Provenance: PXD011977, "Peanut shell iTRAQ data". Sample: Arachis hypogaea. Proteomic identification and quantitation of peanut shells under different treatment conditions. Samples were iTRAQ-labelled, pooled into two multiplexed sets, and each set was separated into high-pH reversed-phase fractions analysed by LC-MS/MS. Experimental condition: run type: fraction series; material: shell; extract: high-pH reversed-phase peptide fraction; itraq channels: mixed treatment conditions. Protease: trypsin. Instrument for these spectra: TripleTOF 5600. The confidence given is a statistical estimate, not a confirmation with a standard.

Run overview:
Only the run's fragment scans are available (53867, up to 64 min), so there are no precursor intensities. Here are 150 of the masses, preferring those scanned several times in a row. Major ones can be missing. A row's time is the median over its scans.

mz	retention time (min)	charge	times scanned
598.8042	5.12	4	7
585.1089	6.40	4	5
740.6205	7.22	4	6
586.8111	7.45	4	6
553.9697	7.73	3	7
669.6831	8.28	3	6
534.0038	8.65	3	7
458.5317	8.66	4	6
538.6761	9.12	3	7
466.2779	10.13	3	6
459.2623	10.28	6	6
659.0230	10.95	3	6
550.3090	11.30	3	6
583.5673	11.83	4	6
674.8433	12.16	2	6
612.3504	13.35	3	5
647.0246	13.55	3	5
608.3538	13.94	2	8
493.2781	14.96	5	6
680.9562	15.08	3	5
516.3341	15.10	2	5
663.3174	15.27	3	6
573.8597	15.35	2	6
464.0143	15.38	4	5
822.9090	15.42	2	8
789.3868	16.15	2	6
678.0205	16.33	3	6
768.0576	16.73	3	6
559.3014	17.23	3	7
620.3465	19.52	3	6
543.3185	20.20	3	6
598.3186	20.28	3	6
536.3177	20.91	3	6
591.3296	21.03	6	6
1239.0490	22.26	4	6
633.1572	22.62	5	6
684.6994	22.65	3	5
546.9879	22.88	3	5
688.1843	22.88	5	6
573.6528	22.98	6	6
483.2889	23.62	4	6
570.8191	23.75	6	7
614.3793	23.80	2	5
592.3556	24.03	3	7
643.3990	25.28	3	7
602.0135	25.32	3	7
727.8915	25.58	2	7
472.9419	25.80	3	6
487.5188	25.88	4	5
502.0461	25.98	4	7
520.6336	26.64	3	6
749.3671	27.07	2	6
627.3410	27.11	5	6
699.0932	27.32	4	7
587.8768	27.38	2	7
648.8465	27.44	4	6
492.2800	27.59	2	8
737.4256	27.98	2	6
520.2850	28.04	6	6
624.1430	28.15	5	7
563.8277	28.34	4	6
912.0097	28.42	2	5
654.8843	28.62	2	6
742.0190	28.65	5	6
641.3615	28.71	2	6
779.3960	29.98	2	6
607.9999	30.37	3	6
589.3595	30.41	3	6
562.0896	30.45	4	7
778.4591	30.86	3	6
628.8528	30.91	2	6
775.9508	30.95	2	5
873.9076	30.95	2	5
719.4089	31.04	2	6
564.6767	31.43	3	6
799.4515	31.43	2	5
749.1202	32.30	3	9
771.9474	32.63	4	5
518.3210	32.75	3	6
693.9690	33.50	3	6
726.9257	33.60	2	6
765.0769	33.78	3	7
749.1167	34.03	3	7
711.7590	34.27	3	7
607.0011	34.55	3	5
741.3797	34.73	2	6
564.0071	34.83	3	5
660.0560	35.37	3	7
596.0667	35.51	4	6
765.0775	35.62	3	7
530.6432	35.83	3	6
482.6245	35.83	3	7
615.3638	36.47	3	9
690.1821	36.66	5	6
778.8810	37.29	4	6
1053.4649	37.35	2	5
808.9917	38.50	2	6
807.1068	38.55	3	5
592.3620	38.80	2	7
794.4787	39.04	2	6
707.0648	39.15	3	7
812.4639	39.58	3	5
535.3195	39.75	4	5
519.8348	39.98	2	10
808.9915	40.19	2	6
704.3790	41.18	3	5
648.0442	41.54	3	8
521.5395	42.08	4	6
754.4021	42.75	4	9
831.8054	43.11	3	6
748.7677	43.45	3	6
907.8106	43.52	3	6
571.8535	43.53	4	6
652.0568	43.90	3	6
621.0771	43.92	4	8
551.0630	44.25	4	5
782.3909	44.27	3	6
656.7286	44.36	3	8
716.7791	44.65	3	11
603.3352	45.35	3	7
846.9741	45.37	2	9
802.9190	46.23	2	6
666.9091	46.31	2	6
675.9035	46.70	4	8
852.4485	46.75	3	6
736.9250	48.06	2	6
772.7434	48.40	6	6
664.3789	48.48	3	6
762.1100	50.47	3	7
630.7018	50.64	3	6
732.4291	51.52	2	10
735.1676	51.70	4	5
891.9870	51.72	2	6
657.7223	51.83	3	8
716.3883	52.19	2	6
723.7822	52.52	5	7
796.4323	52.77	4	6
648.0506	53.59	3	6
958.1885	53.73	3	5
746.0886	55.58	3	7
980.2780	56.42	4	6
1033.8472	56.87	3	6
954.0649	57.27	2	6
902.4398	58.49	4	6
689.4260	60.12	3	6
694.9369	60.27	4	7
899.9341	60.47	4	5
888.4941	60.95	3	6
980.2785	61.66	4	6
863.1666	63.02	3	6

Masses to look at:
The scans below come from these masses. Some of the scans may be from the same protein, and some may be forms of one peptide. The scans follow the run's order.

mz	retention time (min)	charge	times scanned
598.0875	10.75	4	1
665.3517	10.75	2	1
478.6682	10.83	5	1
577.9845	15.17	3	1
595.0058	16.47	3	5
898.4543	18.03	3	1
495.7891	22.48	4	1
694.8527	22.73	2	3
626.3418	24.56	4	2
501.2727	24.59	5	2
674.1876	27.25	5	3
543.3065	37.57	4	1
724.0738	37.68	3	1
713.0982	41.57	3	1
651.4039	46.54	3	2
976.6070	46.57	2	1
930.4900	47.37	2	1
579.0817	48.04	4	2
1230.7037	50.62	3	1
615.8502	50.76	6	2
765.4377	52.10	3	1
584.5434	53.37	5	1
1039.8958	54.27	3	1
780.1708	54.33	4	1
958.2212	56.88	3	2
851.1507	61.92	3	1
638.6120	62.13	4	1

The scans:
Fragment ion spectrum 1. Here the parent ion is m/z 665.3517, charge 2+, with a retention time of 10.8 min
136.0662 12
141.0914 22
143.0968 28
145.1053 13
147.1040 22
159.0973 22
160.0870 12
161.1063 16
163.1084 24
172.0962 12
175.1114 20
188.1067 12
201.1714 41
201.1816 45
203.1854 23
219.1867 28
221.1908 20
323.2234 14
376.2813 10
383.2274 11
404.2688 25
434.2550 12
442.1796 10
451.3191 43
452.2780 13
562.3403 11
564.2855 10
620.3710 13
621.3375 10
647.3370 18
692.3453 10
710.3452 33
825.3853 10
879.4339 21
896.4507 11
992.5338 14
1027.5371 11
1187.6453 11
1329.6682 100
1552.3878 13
Explained peaks:
| m/z | ion |
|---|---|
| 710.3452 | y6 |
| 879.4339 | b6 |
| 992.5338 | b7 |
| 692.3453 | y6-H2O |
| 376.2813 | a1 |
| 825.3853 | y7 |
Peptide matches:
1. [+304.2054]-VTN[+0.9840]GSDLYR, 0.65

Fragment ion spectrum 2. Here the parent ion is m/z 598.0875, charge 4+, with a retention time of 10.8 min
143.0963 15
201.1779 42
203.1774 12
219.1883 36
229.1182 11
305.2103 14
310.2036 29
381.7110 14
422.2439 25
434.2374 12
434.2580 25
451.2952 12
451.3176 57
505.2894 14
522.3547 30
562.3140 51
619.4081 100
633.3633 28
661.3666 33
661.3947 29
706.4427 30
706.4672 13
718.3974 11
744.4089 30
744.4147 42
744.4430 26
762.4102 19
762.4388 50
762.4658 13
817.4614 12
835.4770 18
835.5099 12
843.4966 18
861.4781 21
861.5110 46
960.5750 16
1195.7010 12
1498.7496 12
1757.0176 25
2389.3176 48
Explained peaks:
| m/z | ion |
|---|---|
| 451.3176 | y1 |
| 2389.3176 | precursor |
| 633.3633 | b4 |
| 1757.0176 | y12 |
| 305.2103 | whole tag |
| 1498.7496 | b11 |
Peptide matches:
1. [+304.2054]-GVGDERPRDPDEVLVK[+304.2054], 0.60
2. [+304.2054]-EPVEPVPLDEEEISAK[+304.2054], 0.10
Different peptides fit this precursor.
Probable second peptide in the scan: [+304.2054]-EAGVTVVESPAK[+304.2054], 3+, precursor 599.02. Ions: b2 505.2894, y2 522.3547, b3 562.3140, y3 619.4081, y4 706.4427, y5 835.4770

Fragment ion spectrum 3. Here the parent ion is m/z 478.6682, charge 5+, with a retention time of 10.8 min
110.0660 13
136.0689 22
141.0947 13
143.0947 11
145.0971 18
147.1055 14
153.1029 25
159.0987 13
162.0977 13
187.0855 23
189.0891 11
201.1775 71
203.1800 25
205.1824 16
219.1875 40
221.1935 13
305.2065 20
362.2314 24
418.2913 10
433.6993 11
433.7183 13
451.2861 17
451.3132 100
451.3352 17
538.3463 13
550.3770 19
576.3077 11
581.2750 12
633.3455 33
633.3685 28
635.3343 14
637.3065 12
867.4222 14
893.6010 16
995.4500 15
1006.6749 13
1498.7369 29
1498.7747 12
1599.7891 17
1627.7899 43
Explained peaks:
| m/z | ion |
|---|---|
| 451.3132 | y1 |
| 1627.7899 | b12 |
| 633.3455 | b4 |
| 1498.7369 | b11 |
| 362.2314 | b1 |
| 550.3770 | y2 |
| 1599.7891 | a12 |
Peptide matches:
1. [+304.2054]-GVGDERPRDPDEVLVK[+304.2054], 0.90

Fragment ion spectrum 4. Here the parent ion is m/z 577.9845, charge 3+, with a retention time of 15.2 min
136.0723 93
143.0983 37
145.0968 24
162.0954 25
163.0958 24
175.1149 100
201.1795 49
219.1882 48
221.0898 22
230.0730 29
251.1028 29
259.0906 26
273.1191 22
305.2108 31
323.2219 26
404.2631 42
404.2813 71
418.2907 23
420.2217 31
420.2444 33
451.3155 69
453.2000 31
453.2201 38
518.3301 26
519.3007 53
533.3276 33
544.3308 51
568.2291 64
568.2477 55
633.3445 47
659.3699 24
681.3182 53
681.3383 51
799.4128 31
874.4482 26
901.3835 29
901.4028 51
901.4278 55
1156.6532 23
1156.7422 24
Explained peaks: no assignments
Peptide matches: no peptide assigned

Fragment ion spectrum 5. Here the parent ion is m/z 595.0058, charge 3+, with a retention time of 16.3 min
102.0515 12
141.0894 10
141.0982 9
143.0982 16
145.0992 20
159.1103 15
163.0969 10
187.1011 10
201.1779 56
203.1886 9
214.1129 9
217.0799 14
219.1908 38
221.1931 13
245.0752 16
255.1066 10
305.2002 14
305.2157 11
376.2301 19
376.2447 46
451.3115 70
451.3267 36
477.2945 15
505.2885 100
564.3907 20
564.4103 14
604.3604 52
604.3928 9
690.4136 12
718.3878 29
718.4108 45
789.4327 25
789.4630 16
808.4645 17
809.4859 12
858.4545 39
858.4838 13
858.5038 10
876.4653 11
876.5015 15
Explained peaks:
| m/z | ion |
|---|---|
| 505.2885 | b2 |
| 451.3115 | y1 |
| 604.3604 | b3 |
| 376.2447 | b1 |
| 718.4108 | b4 |
| 858.4545 | b6-H2O |
| 789.4327 | b5 |
| 808.4645 | y4 |
| 245.0752 | internal-DE |
| 477.2945 | a2 |
| 564.4103 | y2 |
| 217.0799 | internal-DE-CO |
| 876.4653 | b6 |
Peptide matches:
1. [+304.2054]-AEVNASVDELK[+304.2054], 0.99

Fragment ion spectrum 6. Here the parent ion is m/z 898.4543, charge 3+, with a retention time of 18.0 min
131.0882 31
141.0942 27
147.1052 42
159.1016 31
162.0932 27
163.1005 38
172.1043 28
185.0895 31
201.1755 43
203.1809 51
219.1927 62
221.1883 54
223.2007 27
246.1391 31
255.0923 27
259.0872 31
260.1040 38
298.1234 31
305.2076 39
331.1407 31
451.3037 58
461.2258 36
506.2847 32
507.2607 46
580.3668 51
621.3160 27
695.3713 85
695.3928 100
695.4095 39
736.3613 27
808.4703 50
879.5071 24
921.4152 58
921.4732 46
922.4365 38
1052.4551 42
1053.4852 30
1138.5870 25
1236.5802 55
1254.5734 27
Explained peaks:
| m/z | ion |
|---|---|
| 695.3928 | y3 |
| 921.4152 | b6 |
| 580.3668 | y2 |
| 808.4703 | y4 |
| 1052.4551 | b7 |
| 331.1407 | internal-MQA |
| 1254.5734 | b9 |
| 621.3160 | b3 |
| 1138.5870 | y7 |
| 879.5071 | y5 |
Peptide matches:
1. [+304.2054]-SDNDGQMTTVTTMQAIN[+0.9840]EK[+304.2054], 0.99

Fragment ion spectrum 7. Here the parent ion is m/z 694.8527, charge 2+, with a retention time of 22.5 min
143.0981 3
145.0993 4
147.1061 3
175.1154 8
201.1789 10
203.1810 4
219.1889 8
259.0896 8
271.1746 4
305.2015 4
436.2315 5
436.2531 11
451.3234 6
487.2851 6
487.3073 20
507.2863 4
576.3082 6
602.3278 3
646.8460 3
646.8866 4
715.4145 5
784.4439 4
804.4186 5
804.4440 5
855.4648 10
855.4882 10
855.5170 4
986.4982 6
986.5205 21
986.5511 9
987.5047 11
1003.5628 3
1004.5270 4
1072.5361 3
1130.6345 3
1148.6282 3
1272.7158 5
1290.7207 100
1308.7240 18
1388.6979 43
Explained peaks: no assignments
Peptide matches: no reliable match

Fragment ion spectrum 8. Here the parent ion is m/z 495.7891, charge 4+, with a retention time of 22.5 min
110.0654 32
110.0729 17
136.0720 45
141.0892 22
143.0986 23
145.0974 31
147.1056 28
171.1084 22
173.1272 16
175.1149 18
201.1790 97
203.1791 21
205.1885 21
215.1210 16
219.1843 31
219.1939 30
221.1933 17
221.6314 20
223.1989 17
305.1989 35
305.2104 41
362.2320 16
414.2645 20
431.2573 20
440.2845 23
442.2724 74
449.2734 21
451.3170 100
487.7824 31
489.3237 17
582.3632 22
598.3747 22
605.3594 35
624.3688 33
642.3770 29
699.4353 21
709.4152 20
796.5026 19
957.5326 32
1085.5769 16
Explained peaks:
| m/z | ion |
|---|---|
| 451.3170 | y1 |
| 442.2724 | b1 |
| 305.2104 | whole tag |
| 624.3688 | b3-H2O |
| 957.5326 | b6 |
| 642.3770 | b3 |
| 598.3747 | y2 |
| 699.4353 | y3 |
| 796.5026 | y4 |
| 110.0729 | Imm-H |
| 1085.5769 | b7 |
Peptide matches:
1. [+304.2054]-HLSLSDQVPTFK[+304.2054], 0.99

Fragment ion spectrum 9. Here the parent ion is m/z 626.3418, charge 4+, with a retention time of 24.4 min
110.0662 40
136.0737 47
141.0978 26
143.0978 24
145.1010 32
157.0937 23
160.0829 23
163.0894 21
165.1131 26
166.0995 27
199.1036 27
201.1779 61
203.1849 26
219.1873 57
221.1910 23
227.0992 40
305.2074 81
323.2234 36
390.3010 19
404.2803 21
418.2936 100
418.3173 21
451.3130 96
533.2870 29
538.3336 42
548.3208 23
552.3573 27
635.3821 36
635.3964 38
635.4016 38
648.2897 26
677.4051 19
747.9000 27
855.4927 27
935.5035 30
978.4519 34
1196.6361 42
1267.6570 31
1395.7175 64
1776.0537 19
Explained peaks:
| m/z | ion |
|---|---|
| 418.2936 | b1 |
| 451.3130 | y1 |
| 1395.7175 | b9 |
| 1196.6361 | b7 |
| 635.4016 | y3 |
| 1267.6570 | b8 |
| 533.2870 | b6^2+ |
| 747.9000 | b10^2+ |
| 648.2897 | internal-PFHHE |
| 390.3010 | a1 |
Peptide matches:
1. [+304.2054]-IPFHHEMAQVPEFPSK[+304.2054], 0.99

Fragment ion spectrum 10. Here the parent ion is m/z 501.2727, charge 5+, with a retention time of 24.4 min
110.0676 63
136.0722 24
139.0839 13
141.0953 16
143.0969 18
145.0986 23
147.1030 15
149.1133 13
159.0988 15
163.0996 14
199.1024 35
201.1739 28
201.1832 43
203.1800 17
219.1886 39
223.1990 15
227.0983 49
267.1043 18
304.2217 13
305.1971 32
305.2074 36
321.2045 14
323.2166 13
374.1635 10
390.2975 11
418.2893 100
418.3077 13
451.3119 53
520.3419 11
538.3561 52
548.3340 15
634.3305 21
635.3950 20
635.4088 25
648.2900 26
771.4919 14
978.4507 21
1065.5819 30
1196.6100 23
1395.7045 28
The same neutral mass as scan 9, in a different charge state and at about the same time. Shared peaks include that scan's b1, b7, b9, y1 and y3.
Explained peaks:
| m/z | ion |
|---|---|
| 418.2893 | b1 |
| 451.3119 | y1 |
| 538.3561 | y2 |
| 1065.5819 | b6 |
| 1395.7045 | b9 |
| 648.2900 | internal-PFHHE |
| 635.4088 | y3 |
| 1196.6100 | b7 |
| 634.3305 | b8^2+ |
| 390.2975 | a1 |
| 520.3419 | y2-H2O |
Peptide matches:
1. [+304.2054]-IPFHHEMAQVPEFPSK[+304.2054], 0.99

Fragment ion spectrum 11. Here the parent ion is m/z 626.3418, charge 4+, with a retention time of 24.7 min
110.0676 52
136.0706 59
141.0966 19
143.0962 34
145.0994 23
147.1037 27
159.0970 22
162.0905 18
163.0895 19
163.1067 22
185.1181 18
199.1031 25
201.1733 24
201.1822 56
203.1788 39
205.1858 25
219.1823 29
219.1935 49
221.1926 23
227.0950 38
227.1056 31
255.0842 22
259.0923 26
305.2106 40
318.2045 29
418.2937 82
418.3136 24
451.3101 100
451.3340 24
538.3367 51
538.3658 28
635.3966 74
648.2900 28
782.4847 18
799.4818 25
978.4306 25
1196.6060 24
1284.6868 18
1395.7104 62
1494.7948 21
Same precursor as scan 9 and at about the same time. Recurring here: scan 9's b1, b9, y1 and y3.
Explained peaks:
| m/z | ion |
|---|---|
| 451.3101 | y1 |
| 418.2937 | b1 |
| 635.3966 | y3 |
| 1395.7104 | b9 |
| 305.2106 | whole tag |
| 318.2045 | y3^2+ |
| 648.2900 | internal-PFHHE |
| 799.4818 | b4 |
| 1196.6060 | b7 |
| 1494.7948 | b10 |
| 782.4847 | y4 |
Peptide matches:
1. [+304.2054]-IPFHHEMAQVPEFPSK[+304.2054], 0.99

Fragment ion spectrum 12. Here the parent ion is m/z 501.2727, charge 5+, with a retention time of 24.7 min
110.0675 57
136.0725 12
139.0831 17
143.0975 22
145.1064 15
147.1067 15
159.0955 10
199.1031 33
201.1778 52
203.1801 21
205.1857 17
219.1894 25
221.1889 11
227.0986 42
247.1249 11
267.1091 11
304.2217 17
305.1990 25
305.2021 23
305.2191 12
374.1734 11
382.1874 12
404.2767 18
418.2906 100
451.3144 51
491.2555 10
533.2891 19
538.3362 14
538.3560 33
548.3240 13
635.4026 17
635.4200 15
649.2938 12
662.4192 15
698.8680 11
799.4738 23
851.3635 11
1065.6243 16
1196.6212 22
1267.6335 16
The same precursor as scan 10 and at about the same time. The peaks in common include scan 10's b1, b7, y1, y2 and y3.
Explained peaks:
| m/z | ion |
|---|---|
| 418.2906 | b1 |
| 451.3144 | y1 |
| 538.3560 | y2 |
| 799.4738 | b4 |
| 1196.6212 | b7 |
| 533.2891 | b6^2+ |
| 635.4026 | y3 |
| 1267.6335 | b8 |
| 662.4192 | b3 |
| 382.1874 | internal-PFH |
Peptide matches:
1. [+304.2054]-IPFHHEMAQVPEFPSK[+304.2054], 0.99

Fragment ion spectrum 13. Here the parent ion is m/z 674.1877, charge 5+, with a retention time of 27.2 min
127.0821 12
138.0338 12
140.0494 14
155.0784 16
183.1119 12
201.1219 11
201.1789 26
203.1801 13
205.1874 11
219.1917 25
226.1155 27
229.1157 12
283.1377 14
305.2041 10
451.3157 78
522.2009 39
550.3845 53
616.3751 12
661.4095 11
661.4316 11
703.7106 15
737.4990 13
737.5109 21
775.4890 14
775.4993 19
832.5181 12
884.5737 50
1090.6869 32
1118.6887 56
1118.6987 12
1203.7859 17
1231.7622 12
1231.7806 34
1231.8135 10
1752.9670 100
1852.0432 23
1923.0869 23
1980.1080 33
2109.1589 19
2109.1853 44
Explained peaks: no assignments
Peptide matches: none found

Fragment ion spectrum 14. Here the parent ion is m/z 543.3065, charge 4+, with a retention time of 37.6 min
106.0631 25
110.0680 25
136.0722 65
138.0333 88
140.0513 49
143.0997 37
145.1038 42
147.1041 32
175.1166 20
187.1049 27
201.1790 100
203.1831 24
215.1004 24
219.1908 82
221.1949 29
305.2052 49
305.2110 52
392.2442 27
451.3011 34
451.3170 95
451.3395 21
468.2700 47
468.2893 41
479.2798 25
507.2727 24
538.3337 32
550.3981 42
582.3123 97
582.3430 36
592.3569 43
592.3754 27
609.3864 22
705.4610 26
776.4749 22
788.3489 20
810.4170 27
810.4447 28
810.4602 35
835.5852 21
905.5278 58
Explained peaks:
| m/z | ion |
|---|---|
| 305.2110 | whole tag |
| 175.1166 | y1 |
Peptide matches:
1. [+304.2054]-VNWMHGNILTAQVLNR, 0.60

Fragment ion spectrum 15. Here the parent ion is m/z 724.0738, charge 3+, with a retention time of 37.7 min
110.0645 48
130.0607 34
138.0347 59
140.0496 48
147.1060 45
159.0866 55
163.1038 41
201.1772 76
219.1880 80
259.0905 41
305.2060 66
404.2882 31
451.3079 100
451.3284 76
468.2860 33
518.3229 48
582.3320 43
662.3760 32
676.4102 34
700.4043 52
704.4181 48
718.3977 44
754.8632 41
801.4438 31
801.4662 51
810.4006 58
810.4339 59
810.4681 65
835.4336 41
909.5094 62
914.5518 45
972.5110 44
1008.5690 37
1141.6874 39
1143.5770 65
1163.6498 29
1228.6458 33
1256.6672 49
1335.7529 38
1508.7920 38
Explained peaks:
| m/z | ion |
|---|---|
| 1143.5770 | b7 |
| 700.4043 | y6 |
| 801.4662 | y7 |
| 1256.6672 | b8 |
| 704.4181 | b3 |
| 518.3229 | b2 |
| 914.5518 | y8 |
| 718.3977 | precursor-NH3^3+ |
| 972.5110 | b5 |
| 835.4336 | b4 |
| 1141.6874 | y10 |
| 1335.7529 | y12 |
| 676.4102 | a3 |
| 404.2882 | b1 |
Peptide matches:
1. [+304.2054]-VNWMHGNILTAQVLNR, 0.99

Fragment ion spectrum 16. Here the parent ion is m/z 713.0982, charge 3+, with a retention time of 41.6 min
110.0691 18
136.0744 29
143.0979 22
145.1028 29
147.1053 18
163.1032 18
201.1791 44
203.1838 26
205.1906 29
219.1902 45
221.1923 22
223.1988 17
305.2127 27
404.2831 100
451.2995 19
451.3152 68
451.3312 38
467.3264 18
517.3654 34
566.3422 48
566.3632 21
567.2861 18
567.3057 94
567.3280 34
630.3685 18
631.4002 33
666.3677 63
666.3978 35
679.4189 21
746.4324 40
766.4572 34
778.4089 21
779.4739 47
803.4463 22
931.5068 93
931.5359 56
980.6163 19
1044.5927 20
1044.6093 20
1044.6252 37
Explained peaks:
| m/z | ion |
|---|---|
| 931.5068 | b6 |
| 451.3152 | y1 |
| 566.3422 | y2 |
| 766.4572 | y4 |
| 305.2127 | whole tag |
| 679.4189 | y3 |
| 1044.5927 | b7 |
Peptide matches:
1. [+304.2054]-ILNN[+0.9840]GNLLTLSLDK[+304.2054], 0.35
2. [+304.2054]-ILNNGN[+0.9840]LLTLSLDK[+304.2054], 0.10
3. [+304.2054]-ILN[+0.9840]NGNLLTLSLDK[+304.2054], 0.05

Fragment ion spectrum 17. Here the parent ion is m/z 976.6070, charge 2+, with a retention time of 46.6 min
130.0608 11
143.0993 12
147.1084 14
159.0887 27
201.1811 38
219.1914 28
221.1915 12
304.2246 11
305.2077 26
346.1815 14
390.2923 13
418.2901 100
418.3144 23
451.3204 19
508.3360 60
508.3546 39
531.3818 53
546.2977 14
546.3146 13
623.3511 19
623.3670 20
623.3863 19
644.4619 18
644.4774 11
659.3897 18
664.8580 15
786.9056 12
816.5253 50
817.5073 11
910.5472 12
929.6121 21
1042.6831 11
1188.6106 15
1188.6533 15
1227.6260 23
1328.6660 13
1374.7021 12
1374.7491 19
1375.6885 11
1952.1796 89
Explained peaks:
| m/z | ion |
|---|---|
| 418.2901 | b1 |
| 1952.1796 | precursor |
| 508.3360 | y2 |
| 531.3818 | b2 |
| 816.5253 | b5 |
| 929.6121 | b6 |
| 623.3670 | y3 |
| 451.3204 | y1 |
| 644.4619 | b3 |
| 1042.6831 | b7 |
Peptide matches:
1. [+304.2054]-LILGDIITSVN[+0.9840]GK[+304.2054], 0.99

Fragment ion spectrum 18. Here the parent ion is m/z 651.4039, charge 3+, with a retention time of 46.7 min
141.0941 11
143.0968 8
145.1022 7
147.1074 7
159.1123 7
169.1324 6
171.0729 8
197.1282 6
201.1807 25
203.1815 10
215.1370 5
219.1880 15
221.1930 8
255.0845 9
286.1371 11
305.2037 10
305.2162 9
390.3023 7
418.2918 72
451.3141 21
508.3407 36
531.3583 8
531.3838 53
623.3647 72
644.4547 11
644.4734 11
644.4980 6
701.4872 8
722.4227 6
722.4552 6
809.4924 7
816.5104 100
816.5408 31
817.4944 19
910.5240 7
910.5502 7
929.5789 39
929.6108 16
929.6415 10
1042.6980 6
Same neutral mass as scan 17, in a different charge state and at about the same time. The peaks in common include scan 17's b2, b3, b5, b6, b7, y1, y2 and y3.
Explained peaks:
| m/z | ion |
|---|---|
| 816.5104 | b5 |
| 623.3647 | y3 |
| 418.2918 | b1 |
| 531.3838 | b2 |
| 508.3407 | y2 |
| 451.3141 | y1 |
| 929.6108 | b6 |
| 644.4734 | b3 |
| 701.4872 | b4 |
| 910.5240 | y6 |
| 390.3023 | a1 |
| 722.4227 | y4 |
| 1042.6980 | b7 |
Peptide matches:
1. [+304.2054]-LILGDIITSVN[+0.9840]GK[+304.2054], 0.99

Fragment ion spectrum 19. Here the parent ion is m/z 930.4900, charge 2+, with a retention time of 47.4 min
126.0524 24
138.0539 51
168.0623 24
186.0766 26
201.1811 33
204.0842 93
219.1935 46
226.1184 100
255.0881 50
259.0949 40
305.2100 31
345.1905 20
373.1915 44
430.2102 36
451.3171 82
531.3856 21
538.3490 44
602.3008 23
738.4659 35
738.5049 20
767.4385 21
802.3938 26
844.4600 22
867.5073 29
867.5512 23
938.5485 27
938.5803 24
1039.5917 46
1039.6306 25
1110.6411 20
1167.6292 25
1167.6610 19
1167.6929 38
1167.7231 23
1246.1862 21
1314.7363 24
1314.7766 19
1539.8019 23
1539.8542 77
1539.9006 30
Explained peaks:
| m/z | ion |
|---|---|
| 451.3171 | y1 |
| 1539.8542 | y12 |
| 1039.5917 | y7 |
| 538.3490 | y2 |
| 430.2102 | internal-PQFG |
| 738.4659 | y4 |
| 867.5073 | y5 |
| 938.5485 | y6 |
| 1314.7363 | y10 |
| 1110.6411 | y8 |
| 1167.6610 | y9 |
Peptide matches:
1. [+42.0106]-MFPQFGATAESLSK[+304.2054], 0.99

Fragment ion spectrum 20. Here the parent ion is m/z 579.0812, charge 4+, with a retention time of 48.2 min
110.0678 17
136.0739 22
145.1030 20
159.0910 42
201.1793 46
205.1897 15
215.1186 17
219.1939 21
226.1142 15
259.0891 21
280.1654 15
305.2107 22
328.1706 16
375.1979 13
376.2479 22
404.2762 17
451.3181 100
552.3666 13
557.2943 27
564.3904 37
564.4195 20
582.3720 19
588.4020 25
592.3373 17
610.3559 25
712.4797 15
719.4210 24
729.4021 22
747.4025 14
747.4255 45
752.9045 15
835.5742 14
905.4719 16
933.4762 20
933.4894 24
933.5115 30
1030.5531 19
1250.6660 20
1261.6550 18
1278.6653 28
Explained peaks:
| m/z | ion |
|---|---|
| 451.3181 | y1 |
| 159.0910 | Imm-W |
| 1278.6653 | b8 |
| 557.2943 | b7-H2O^2+ |
| 610.3559 | b3 |
| 933.4894 | b5 |
| 376.2479 | b1 |
| 305.2107 | whole tag |
| 729.4021 | b4-H2O |
| 1250.6660 | a8 |
| 1030.5531 | b6 |
| 592.3373 | b3-H2O |
| 747.4025 | b4 |
Peptide matches:
1. [+304.2054]-AFSHWPTFPQVFIK[+304.2054], 0.99

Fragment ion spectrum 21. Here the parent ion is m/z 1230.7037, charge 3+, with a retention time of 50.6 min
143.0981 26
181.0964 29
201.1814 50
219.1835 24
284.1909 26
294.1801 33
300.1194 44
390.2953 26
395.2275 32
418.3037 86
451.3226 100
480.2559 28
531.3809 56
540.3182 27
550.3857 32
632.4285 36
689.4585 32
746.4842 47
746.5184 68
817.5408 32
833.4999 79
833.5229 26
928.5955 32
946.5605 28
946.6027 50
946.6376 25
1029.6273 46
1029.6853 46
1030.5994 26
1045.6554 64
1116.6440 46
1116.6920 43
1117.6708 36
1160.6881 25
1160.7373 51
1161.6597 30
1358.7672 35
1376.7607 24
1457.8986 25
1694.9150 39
Explained peaks:
| m/z | ion |
|---|---|
| 451.3226 | y1 |
| 418.3037 | b1 |
| 833.4999 | b6 |
| 746.5184 | y4 |
| 1045.6554 | b8 |
| 531.3809 | b2 |
| 946.6027 | b7 |
| 746.4842 | b5 |
| 1116.6440 | y8 |
| 1029.6273 | y7 |
| 300.1194 | internal-SPD |
| 1694.9150 | b14 |
| 632.4285 | b3 |
| 1358.7672 | y10 |
| 689.4585 | b4 |
| 550.3857 | y2 |
| 817.5408 | y5 |
| 390.2953 | a1 |
| 1160.6881 | b9 |
| 1376.7607 | b11 |
Peptide matches:
1. [+304.2054]-ILTGGSIVDSEGNFVQPTIVEISPDAPVVK[+304.2054], 0.99

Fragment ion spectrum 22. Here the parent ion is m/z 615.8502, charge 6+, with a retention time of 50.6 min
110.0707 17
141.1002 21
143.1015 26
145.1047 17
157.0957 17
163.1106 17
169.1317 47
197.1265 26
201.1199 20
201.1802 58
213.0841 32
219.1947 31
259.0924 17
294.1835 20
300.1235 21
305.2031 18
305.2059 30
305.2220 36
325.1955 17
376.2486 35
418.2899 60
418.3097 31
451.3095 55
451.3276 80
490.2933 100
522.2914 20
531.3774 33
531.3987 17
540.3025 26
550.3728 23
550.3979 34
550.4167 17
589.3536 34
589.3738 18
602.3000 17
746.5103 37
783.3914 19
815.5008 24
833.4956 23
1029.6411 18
Same neutral mass as scan 21, in a different charge state and at about the same time. Shared peaks include scan 21's b2, b6, y2, y4 and y7.
Explained peaks:
| m/z | ion |
|---|---|
| 418.2899 | b1 |
| 451.3095 | y1 |
| 746.5103 | y4 |
| 531.3774 | b2 |
| 540.3025 | internal-PTIVE |
| 815.5008 | b6-H2O |
| 550.3728 | y2 |
| 833.4956 | b6 |
| 1029.6411 | y7 |
Peptide matches:
1. [+304.2054]-ILTGGSIVDSEGNFVQPTIVEISPDAPVVK[+304.2054], 0.60

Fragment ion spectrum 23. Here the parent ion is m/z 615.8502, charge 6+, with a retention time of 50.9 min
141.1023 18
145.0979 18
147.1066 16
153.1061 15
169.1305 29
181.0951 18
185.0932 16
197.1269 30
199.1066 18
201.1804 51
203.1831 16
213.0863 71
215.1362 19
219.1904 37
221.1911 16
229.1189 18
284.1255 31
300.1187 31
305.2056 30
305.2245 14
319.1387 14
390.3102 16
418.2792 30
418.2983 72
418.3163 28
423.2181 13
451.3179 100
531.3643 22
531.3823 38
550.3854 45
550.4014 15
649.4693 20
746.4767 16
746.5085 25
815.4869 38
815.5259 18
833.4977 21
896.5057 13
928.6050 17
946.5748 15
The same neutral mass as scan 21, at another charge and at about the same time. The peaks in common include that scan's b1, b2, b5, b6, y1, y2 and y4.
Explained peaks:
| m/z | ion |
|---|---|
| 451.3179 | y1 |
| 418.2983 | b1 |
| 550.3854 | y2 |
| 531.3823 | b2 |
| 815.4869 | b6-H2O |
| 284.1255 | internal-PDA |
| 300.1187 | internal-SPD |
| 746.5085 | y4 |
| 833.4977 | b6 |
| 746.4767 | b5 |
| 946.5748 | b7 |
| 319.1387 | internal-GNF |
Peptide matches:
1. [+304.2054]-ILTGGSIVDSEGNFVQPTIVEISPDAPVVK[+304.2054], 0.90

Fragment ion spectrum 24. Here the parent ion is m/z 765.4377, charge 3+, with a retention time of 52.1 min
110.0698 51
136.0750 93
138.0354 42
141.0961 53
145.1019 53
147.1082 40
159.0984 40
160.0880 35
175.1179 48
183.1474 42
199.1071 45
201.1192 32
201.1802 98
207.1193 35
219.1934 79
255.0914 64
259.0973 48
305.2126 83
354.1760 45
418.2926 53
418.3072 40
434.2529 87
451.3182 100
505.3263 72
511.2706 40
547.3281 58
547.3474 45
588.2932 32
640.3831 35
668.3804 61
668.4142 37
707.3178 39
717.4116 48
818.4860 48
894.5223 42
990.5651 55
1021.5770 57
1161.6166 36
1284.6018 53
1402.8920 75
Explained peaks:
| m/z | ion |
|---|---|
| 136.0750 | Imm-Y |
| 305.2126 | whole tag |
| 505.3263 | b2 |
| 668.3804 | b3 |
| 1021.5770 | b6 |
| 418.2926 | b1 |
| 717.4116 | y6 |
| 175.1179 | y1 |
| 354.1760 | internal-PQQ |
| 640.3831 | a3 |
Peptide matches:
1. [+304.2054]-ISYPQQIAVTATGVIWSR, 0.50

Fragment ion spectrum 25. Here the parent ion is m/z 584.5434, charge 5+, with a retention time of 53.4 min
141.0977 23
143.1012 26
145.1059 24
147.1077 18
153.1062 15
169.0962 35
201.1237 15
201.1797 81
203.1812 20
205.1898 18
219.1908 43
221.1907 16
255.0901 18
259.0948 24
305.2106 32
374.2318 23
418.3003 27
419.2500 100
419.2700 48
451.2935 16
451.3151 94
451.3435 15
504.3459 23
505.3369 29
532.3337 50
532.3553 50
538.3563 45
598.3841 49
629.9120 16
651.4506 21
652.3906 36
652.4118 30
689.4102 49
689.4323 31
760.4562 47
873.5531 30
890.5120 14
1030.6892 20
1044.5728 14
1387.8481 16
Explained peaks:
| m/z | ion |
|---|---|
| 419.2500 | b1 |
| 451.3151 | y1 |
| 532.3337 | b2 |
| 305.2106 | whole tag |
| 504.3459 | a2 |
| 1030.6892 | y3 |
| 1387.8481 | y6 |
| 629.9120 | y5^2+ |
| 1044.5728 | b7-H2O |
| 890.5120 | b5 |
Peptide matches:
1. [+304.2054]-NLPFNATVEQLEEVFK[+304.2054]K[+304.2054], 0.90

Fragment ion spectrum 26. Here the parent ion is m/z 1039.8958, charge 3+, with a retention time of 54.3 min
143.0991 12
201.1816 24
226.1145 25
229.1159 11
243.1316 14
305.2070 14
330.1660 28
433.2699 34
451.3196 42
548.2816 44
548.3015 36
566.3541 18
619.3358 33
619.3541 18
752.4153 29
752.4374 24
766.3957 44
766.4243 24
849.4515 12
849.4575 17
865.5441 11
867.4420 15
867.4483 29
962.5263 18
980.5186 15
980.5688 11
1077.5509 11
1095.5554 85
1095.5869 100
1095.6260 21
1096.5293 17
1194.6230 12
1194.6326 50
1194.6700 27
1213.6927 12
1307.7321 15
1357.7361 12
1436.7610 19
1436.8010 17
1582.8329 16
Explained peaks:
| m/z | ion |
|---|---|
| 1095.5554 | b7 |
| 1194.6326 | b8 |
| 766.3957 | b4 |
| 451.3196 | y1 |
| 548.3015 | b2 |
| 433.2699 | b1 |
| 619.3358 | b3 |
| 867.4483 | b5 |
| 752.4153 | y3 |
| 330.1660 | internal-TLD |
| 1436.7610 | b10 |
| 962.5263 | y15^2+ |
| 566.3541 | y2 |
| 1582.8329 | y12 |
| 1307.7321 | b9 |
| 980.5186 | b6 |
| 849.4515 | b5-H2O |
| 1077.5509 | b7-H2O |
Peptide matches:
1. [+304.2054]-QDAFTLDVLEVPQGSGSGFIWDK[+304.2054], 0.99

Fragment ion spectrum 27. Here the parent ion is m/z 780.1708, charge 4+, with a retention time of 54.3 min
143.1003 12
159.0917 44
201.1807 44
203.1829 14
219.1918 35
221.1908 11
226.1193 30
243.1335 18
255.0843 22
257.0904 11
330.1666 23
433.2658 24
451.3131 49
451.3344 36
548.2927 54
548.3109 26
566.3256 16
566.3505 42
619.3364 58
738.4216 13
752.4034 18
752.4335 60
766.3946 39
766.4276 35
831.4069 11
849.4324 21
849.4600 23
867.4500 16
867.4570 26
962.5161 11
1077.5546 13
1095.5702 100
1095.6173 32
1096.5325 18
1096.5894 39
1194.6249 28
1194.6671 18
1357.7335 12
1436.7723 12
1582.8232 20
The same neutral mass as scan 26, in a different charge state and at about the same time. Shared peaks include scan 26's b5, b7, b8, b10, y1, y2, y12 and y15^2+.
Explained peaks:
| m/z | ion |
|---|---|
| 1095.5702 | b7 |
| 752.4335 | y3 |
| 619.3364 | b3 |
| 548.2927 | b2 |
| 451.3131 | y1 |
| 159.0917 | Imm-W |
| 566.3505 | y2 |
| 766.3946 | b4 |
| 226.1193 | internal-PQ |
| 1194.6249 | b8 |
| 433.2658 | b1 |
| 330.1666 | internal-TLD |
| 849.4324 | b5-H2O |
| 1582.8232 | y12 |
| 243.1335 | internal-LE |
| 867.4500 | b5 |
| 1077.5546 | b7-H2O |
| 1436.7723 | b10 |
| 962.5161 | y15^2+ |
Peptide matches:
1. [+304.2054]-QDAFTLDVLEVPQGSGSGFIWDK[+304.2054], 0.99

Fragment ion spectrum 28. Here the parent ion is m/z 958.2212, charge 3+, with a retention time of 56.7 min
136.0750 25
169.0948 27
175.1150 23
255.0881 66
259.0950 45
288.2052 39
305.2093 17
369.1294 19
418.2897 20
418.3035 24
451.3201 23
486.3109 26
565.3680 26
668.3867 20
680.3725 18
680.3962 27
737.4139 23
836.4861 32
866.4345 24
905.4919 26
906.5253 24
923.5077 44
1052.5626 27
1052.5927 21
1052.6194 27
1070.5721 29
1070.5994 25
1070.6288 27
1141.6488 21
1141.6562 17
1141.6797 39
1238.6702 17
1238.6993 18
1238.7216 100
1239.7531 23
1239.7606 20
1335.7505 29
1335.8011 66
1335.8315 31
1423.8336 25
Explained peaks:
| m/z | ion |
|---|---|
| 923.5077 | b6 |
| 836.4861 | b5 |
| 1070.5721 | b7 |
| 1335.7505 | y13 |
| 680.3962 | b3 |
| 1052.5626 | b7-H2O |
| 905.4919 | b6-H2O |
| 565.3680 | b2 |
| 486.3109 | y4 |
| 418.3035 | b1 |
| 737.4139 | b4 |
| 668.3867 | y13^2+ |
| 1238.6993 | y12 |
| 1238.6702 | b9 |
| 1141.6562 | y11 |
Peptide matches:
1. [+304.2054]-LFDGVSFPAVLSPPPSSATVLPLTR, 0.99

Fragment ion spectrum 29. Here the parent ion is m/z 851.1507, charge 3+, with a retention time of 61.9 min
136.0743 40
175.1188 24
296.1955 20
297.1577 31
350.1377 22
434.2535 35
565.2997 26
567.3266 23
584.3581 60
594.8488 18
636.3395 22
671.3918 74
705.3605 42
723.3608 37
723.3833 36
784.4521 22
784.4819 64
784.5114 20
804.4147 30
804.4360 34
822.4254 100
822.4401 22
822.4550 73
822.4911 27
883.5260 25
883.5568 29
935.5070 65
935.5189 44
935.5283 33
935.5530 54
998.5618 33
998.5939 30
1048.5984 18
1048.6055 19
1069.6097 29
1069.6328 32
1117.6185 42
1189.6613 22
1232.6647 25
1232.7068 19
Explained peaks:
| m/z | ion |
|---|---|
| 671.3918 | y6 |
| 784.4819 | y7 |
| 584.3581 | y5 |
| 935.5189 | b6 |
| 705.3605 | b4-H2O |
| 1117.6185 | b8-H2O |
| 136.0743 | Imm-Y |
| 723.3608 | b4 |
| 434.2535 | b1 |
| 998.5618 | y9 |
| 297.1577 | internal-PAQ |
| 804.4147 | b5-H2O |
| 1069.6097 | y10 |
| 565.2997 | b2 |
| 883.5260 | y8 |
| 1232.6647 | y11 |
| 175.1188 | y1 |
| 567.3266 | y5-NH3 |
| 350.1377 | internal-YAD |
| 822.4401 | b5 |
| 636.3395 | b3 |
| 1048.5984 | b7 |
Peptide matches:
1. [+304.2054]-EMASVLLSALYADVISPAQIR, 0.99

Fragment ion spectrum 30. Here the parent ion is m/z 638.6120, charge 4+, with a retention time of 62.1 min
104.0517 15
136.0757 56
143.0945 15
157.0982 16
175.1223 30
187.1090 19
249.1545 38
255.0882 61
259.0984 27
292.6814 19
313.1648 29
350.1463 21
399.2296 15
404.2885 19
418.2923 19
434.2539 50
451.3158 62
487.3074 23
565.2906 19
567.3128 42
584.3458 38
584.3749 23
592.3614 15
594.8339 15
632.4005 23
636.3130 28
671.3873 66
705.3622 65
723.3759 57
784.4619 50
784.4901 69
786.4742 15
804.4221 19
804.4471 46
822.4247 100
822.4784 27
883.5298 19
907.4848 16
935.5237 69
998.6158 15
The same neutral mass as scan 29, at another charge and at about the same time. Shared peaks include scan 29's b2, b4, b5, b6, y1, y5, y6 and y8.
Explained peaks:
| m/z | ion |
|---|---|
| 822.4247 | b5 |
| 935.5237 | b6 |
| 671.3873 | y6 |
| 705.3622 | b4-H2O |
| 723.3759 | b4 |
| 136.0757 | Imm-Y |
| 434.2539 | b1 |
| 784.4619 | y7 |
| 584.3458 | y5 |
| 175.1223 | y1 |
| 487.3074 | y4 |
| 292.6814 | y5^2+ |
| 804.4221 | b5-H2O |
| 883.5298 | y8 |
| 187.1090 | internal-SV |
| 565.2906 | b2 |
| 104.0517 | Imm-M |
| 399.2296 | y3-NH3 |
Peptide matches:
1. [+304.2054]-EMASVLLSALYADVISPAQIR, 0.99

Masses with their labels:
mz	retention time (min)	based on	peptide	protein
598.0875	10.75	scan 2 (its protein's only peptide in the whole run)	[+304.2054]-GVGDERPRDPDEVLVK[+304.2054] (uncertain)	peptidylprolyl isomerase (A0A445CXL3), if the peptide is right (rests on one peptide)
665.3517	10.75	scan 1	[+304.2054]-VTN[+0.9840]GSDLYR (uncertain)	PDZ domain-containing protein (A0A445D108), if the peptide is right
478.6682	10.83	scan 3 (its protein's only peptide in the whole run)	[+304.2054]-GVGDERPRDPDEVLVK[+304.2054]	peptidylprolyl isomerase (A0A445CXL3) (rests on one peptide)
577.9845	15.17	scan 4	no label	-
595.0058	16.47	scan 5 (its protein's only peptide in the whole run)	[+304.2054]-AEVNASVDELK[+304.2054]	asparagine--tRNA ligase (A0A445A062) (rests on one peptide)
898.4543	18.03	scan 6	[+304.2054]-SDNDGQMTTVTTMQAIN[+0.9840]EK[+304.2054]	Ras GTPase-activating protein-binding protein (A0A445AZ83)
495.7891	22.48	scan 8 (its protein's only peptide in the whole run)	[+304.2054]-HLSLSDQVPTFK[+304.2054]	GRAM domain-containing protein (A0A445D405) (rests on one peptide)
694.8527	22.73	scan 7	no label	-
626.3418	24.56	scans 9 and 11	[+304.2054]-IPFHHEMAQVPEFPSK[+304.2054]	TauD/TfdA-like domain-containing protein (A0A444Y8W7)
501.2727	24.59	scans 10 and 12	[+304.2054]-IPFHHEMAQVPEFPSK[+304.2054]	TauD/TfdA-like domain-containing protein (A0A444Y8W7)
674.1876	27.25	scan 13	no label	-
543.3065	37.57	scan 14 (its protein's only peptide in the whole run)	[+304.2054]-VNWMHGNILTAQVLNR (uncertain)	Dipeptidyl peptidase (A0A445BSD1), if the peptide is right (rests on one peptide)
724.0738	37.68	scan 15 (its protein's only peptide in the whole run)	[+304.2054]-VNWMHGNILTAQVLNR	Dipeptidyl peptidase (A0A445BSD1) (rests on one peptide)
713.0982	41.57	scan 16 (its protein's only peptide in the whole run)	[+304.2054]-ILNN[+0.9840]GNLLTLSLDK[+304.2054] (only a guess)	Xyloglucan endotransglucosylase/hydrolase (A0A445AV44), if the peptide is right (rests on one peptide)
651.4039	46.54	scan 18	[+304.2054]-LILGDIITSVN[+0.9840]GK[+304.2054]	PDZ domain-containing protein (A0A445D108)
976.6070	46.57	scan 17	[+304.2054]-LILGDIITSVN[+0.9840]GK[+304.2054]	PDZ domain-containing protein (A0A445D108)
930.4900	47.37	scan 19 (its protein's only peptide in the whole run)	[+42.0106]-MFPQFGATAESLSK[+304.2054]	AP-3 complex subunit beta (A0A444YCQ0) (rests on one peptide)
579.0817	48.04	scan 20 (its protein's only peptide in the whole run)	[+304.2054]-AFSHWPTFPQVFIK[+304.2054]	Glutaredoxin (Q1PCR8) (rests on one peptide)
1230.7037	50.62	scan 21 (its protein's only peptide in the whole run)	[+304.2054]-ILTGGSIVDSEGNFVQPTIVEISPDAPVVK[+304.2054]	Aldehyde dehydrogenase family 7 member A1 (A0A445A1D6) (rests on one peptide)
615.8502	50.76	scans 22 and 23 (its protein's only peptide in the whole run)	[+304.2054]-ILTGGSIVDSEGNFVQPTIVEISPDAPVVK[+304.2054]	Aldehyde dehydrogenase family 7 member A1 (A0A445A1D6) (rests on one peptide)
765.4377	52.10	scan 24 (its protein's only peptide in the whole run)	[+304.2054]-ISYPQQIAVTATGVIWSR (uncertain)	Mitochondrial pyruvate carrier (A0A445DJE5), if the peptide is right (rests on one peptide)
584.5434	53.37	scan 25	[+304.2054]-NLPFNATVEQLEEVFK[+304.2054]K[+304.2054]	Ras GTPase-activating protein-binding protein (A0A445AZ83)
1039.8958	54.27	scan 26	[+304.2054]-QDAFTLDVLEVPQGSGSGFIWDK[+304.2054]	PDZ domain-containing protein (A0A445D108)
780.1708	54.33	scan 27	[+304.2054]-QDAFTLDVLEVPQGSGSGFIWDK[+304.2054]	PDZ domain-containing protein (A0A445D108)
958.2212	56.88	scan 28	[+304.2054]-LFDGVSFPAVLSPPPSSATVLPLTR	TauD/TfdA-like domain-containing protein (A0A444Y8W7)
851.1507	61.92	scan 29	[+304.2054]-EMASVLLSALYADVISPAQIR	MI domain-containing protein (A0A445ATC1)
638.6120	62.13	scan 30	[+304.2054]-EMASVLLSALYADVISPAQIR	MI domain-containing protein (A0A445ATC1)

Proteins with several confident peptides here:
- Scans 6 and 25: 2 peptides of Ras GTPase-activating protein-binding protein (Ahy_B01g056636, A0A445AZ83). These scans cover residues 49-67 and 308-324 of its 465 residues.
- Scans 9, 10, 11, 12 and 28: 2 peptides of TauD/TfdA-like domain-containing protein (Ahy_B08g094427, A0A444Y8W7). These scans cover residues 19-43 and 115-130 of its 348 residues.
- Scans 17, 18, 26 and 27: 2 peptides of PDZ domain-containing protein (Ahy_A05g022569, A0A445D108). These scans cover residues 146-168 and 386-398 of its 443 residues. Scan 1 may belong here too.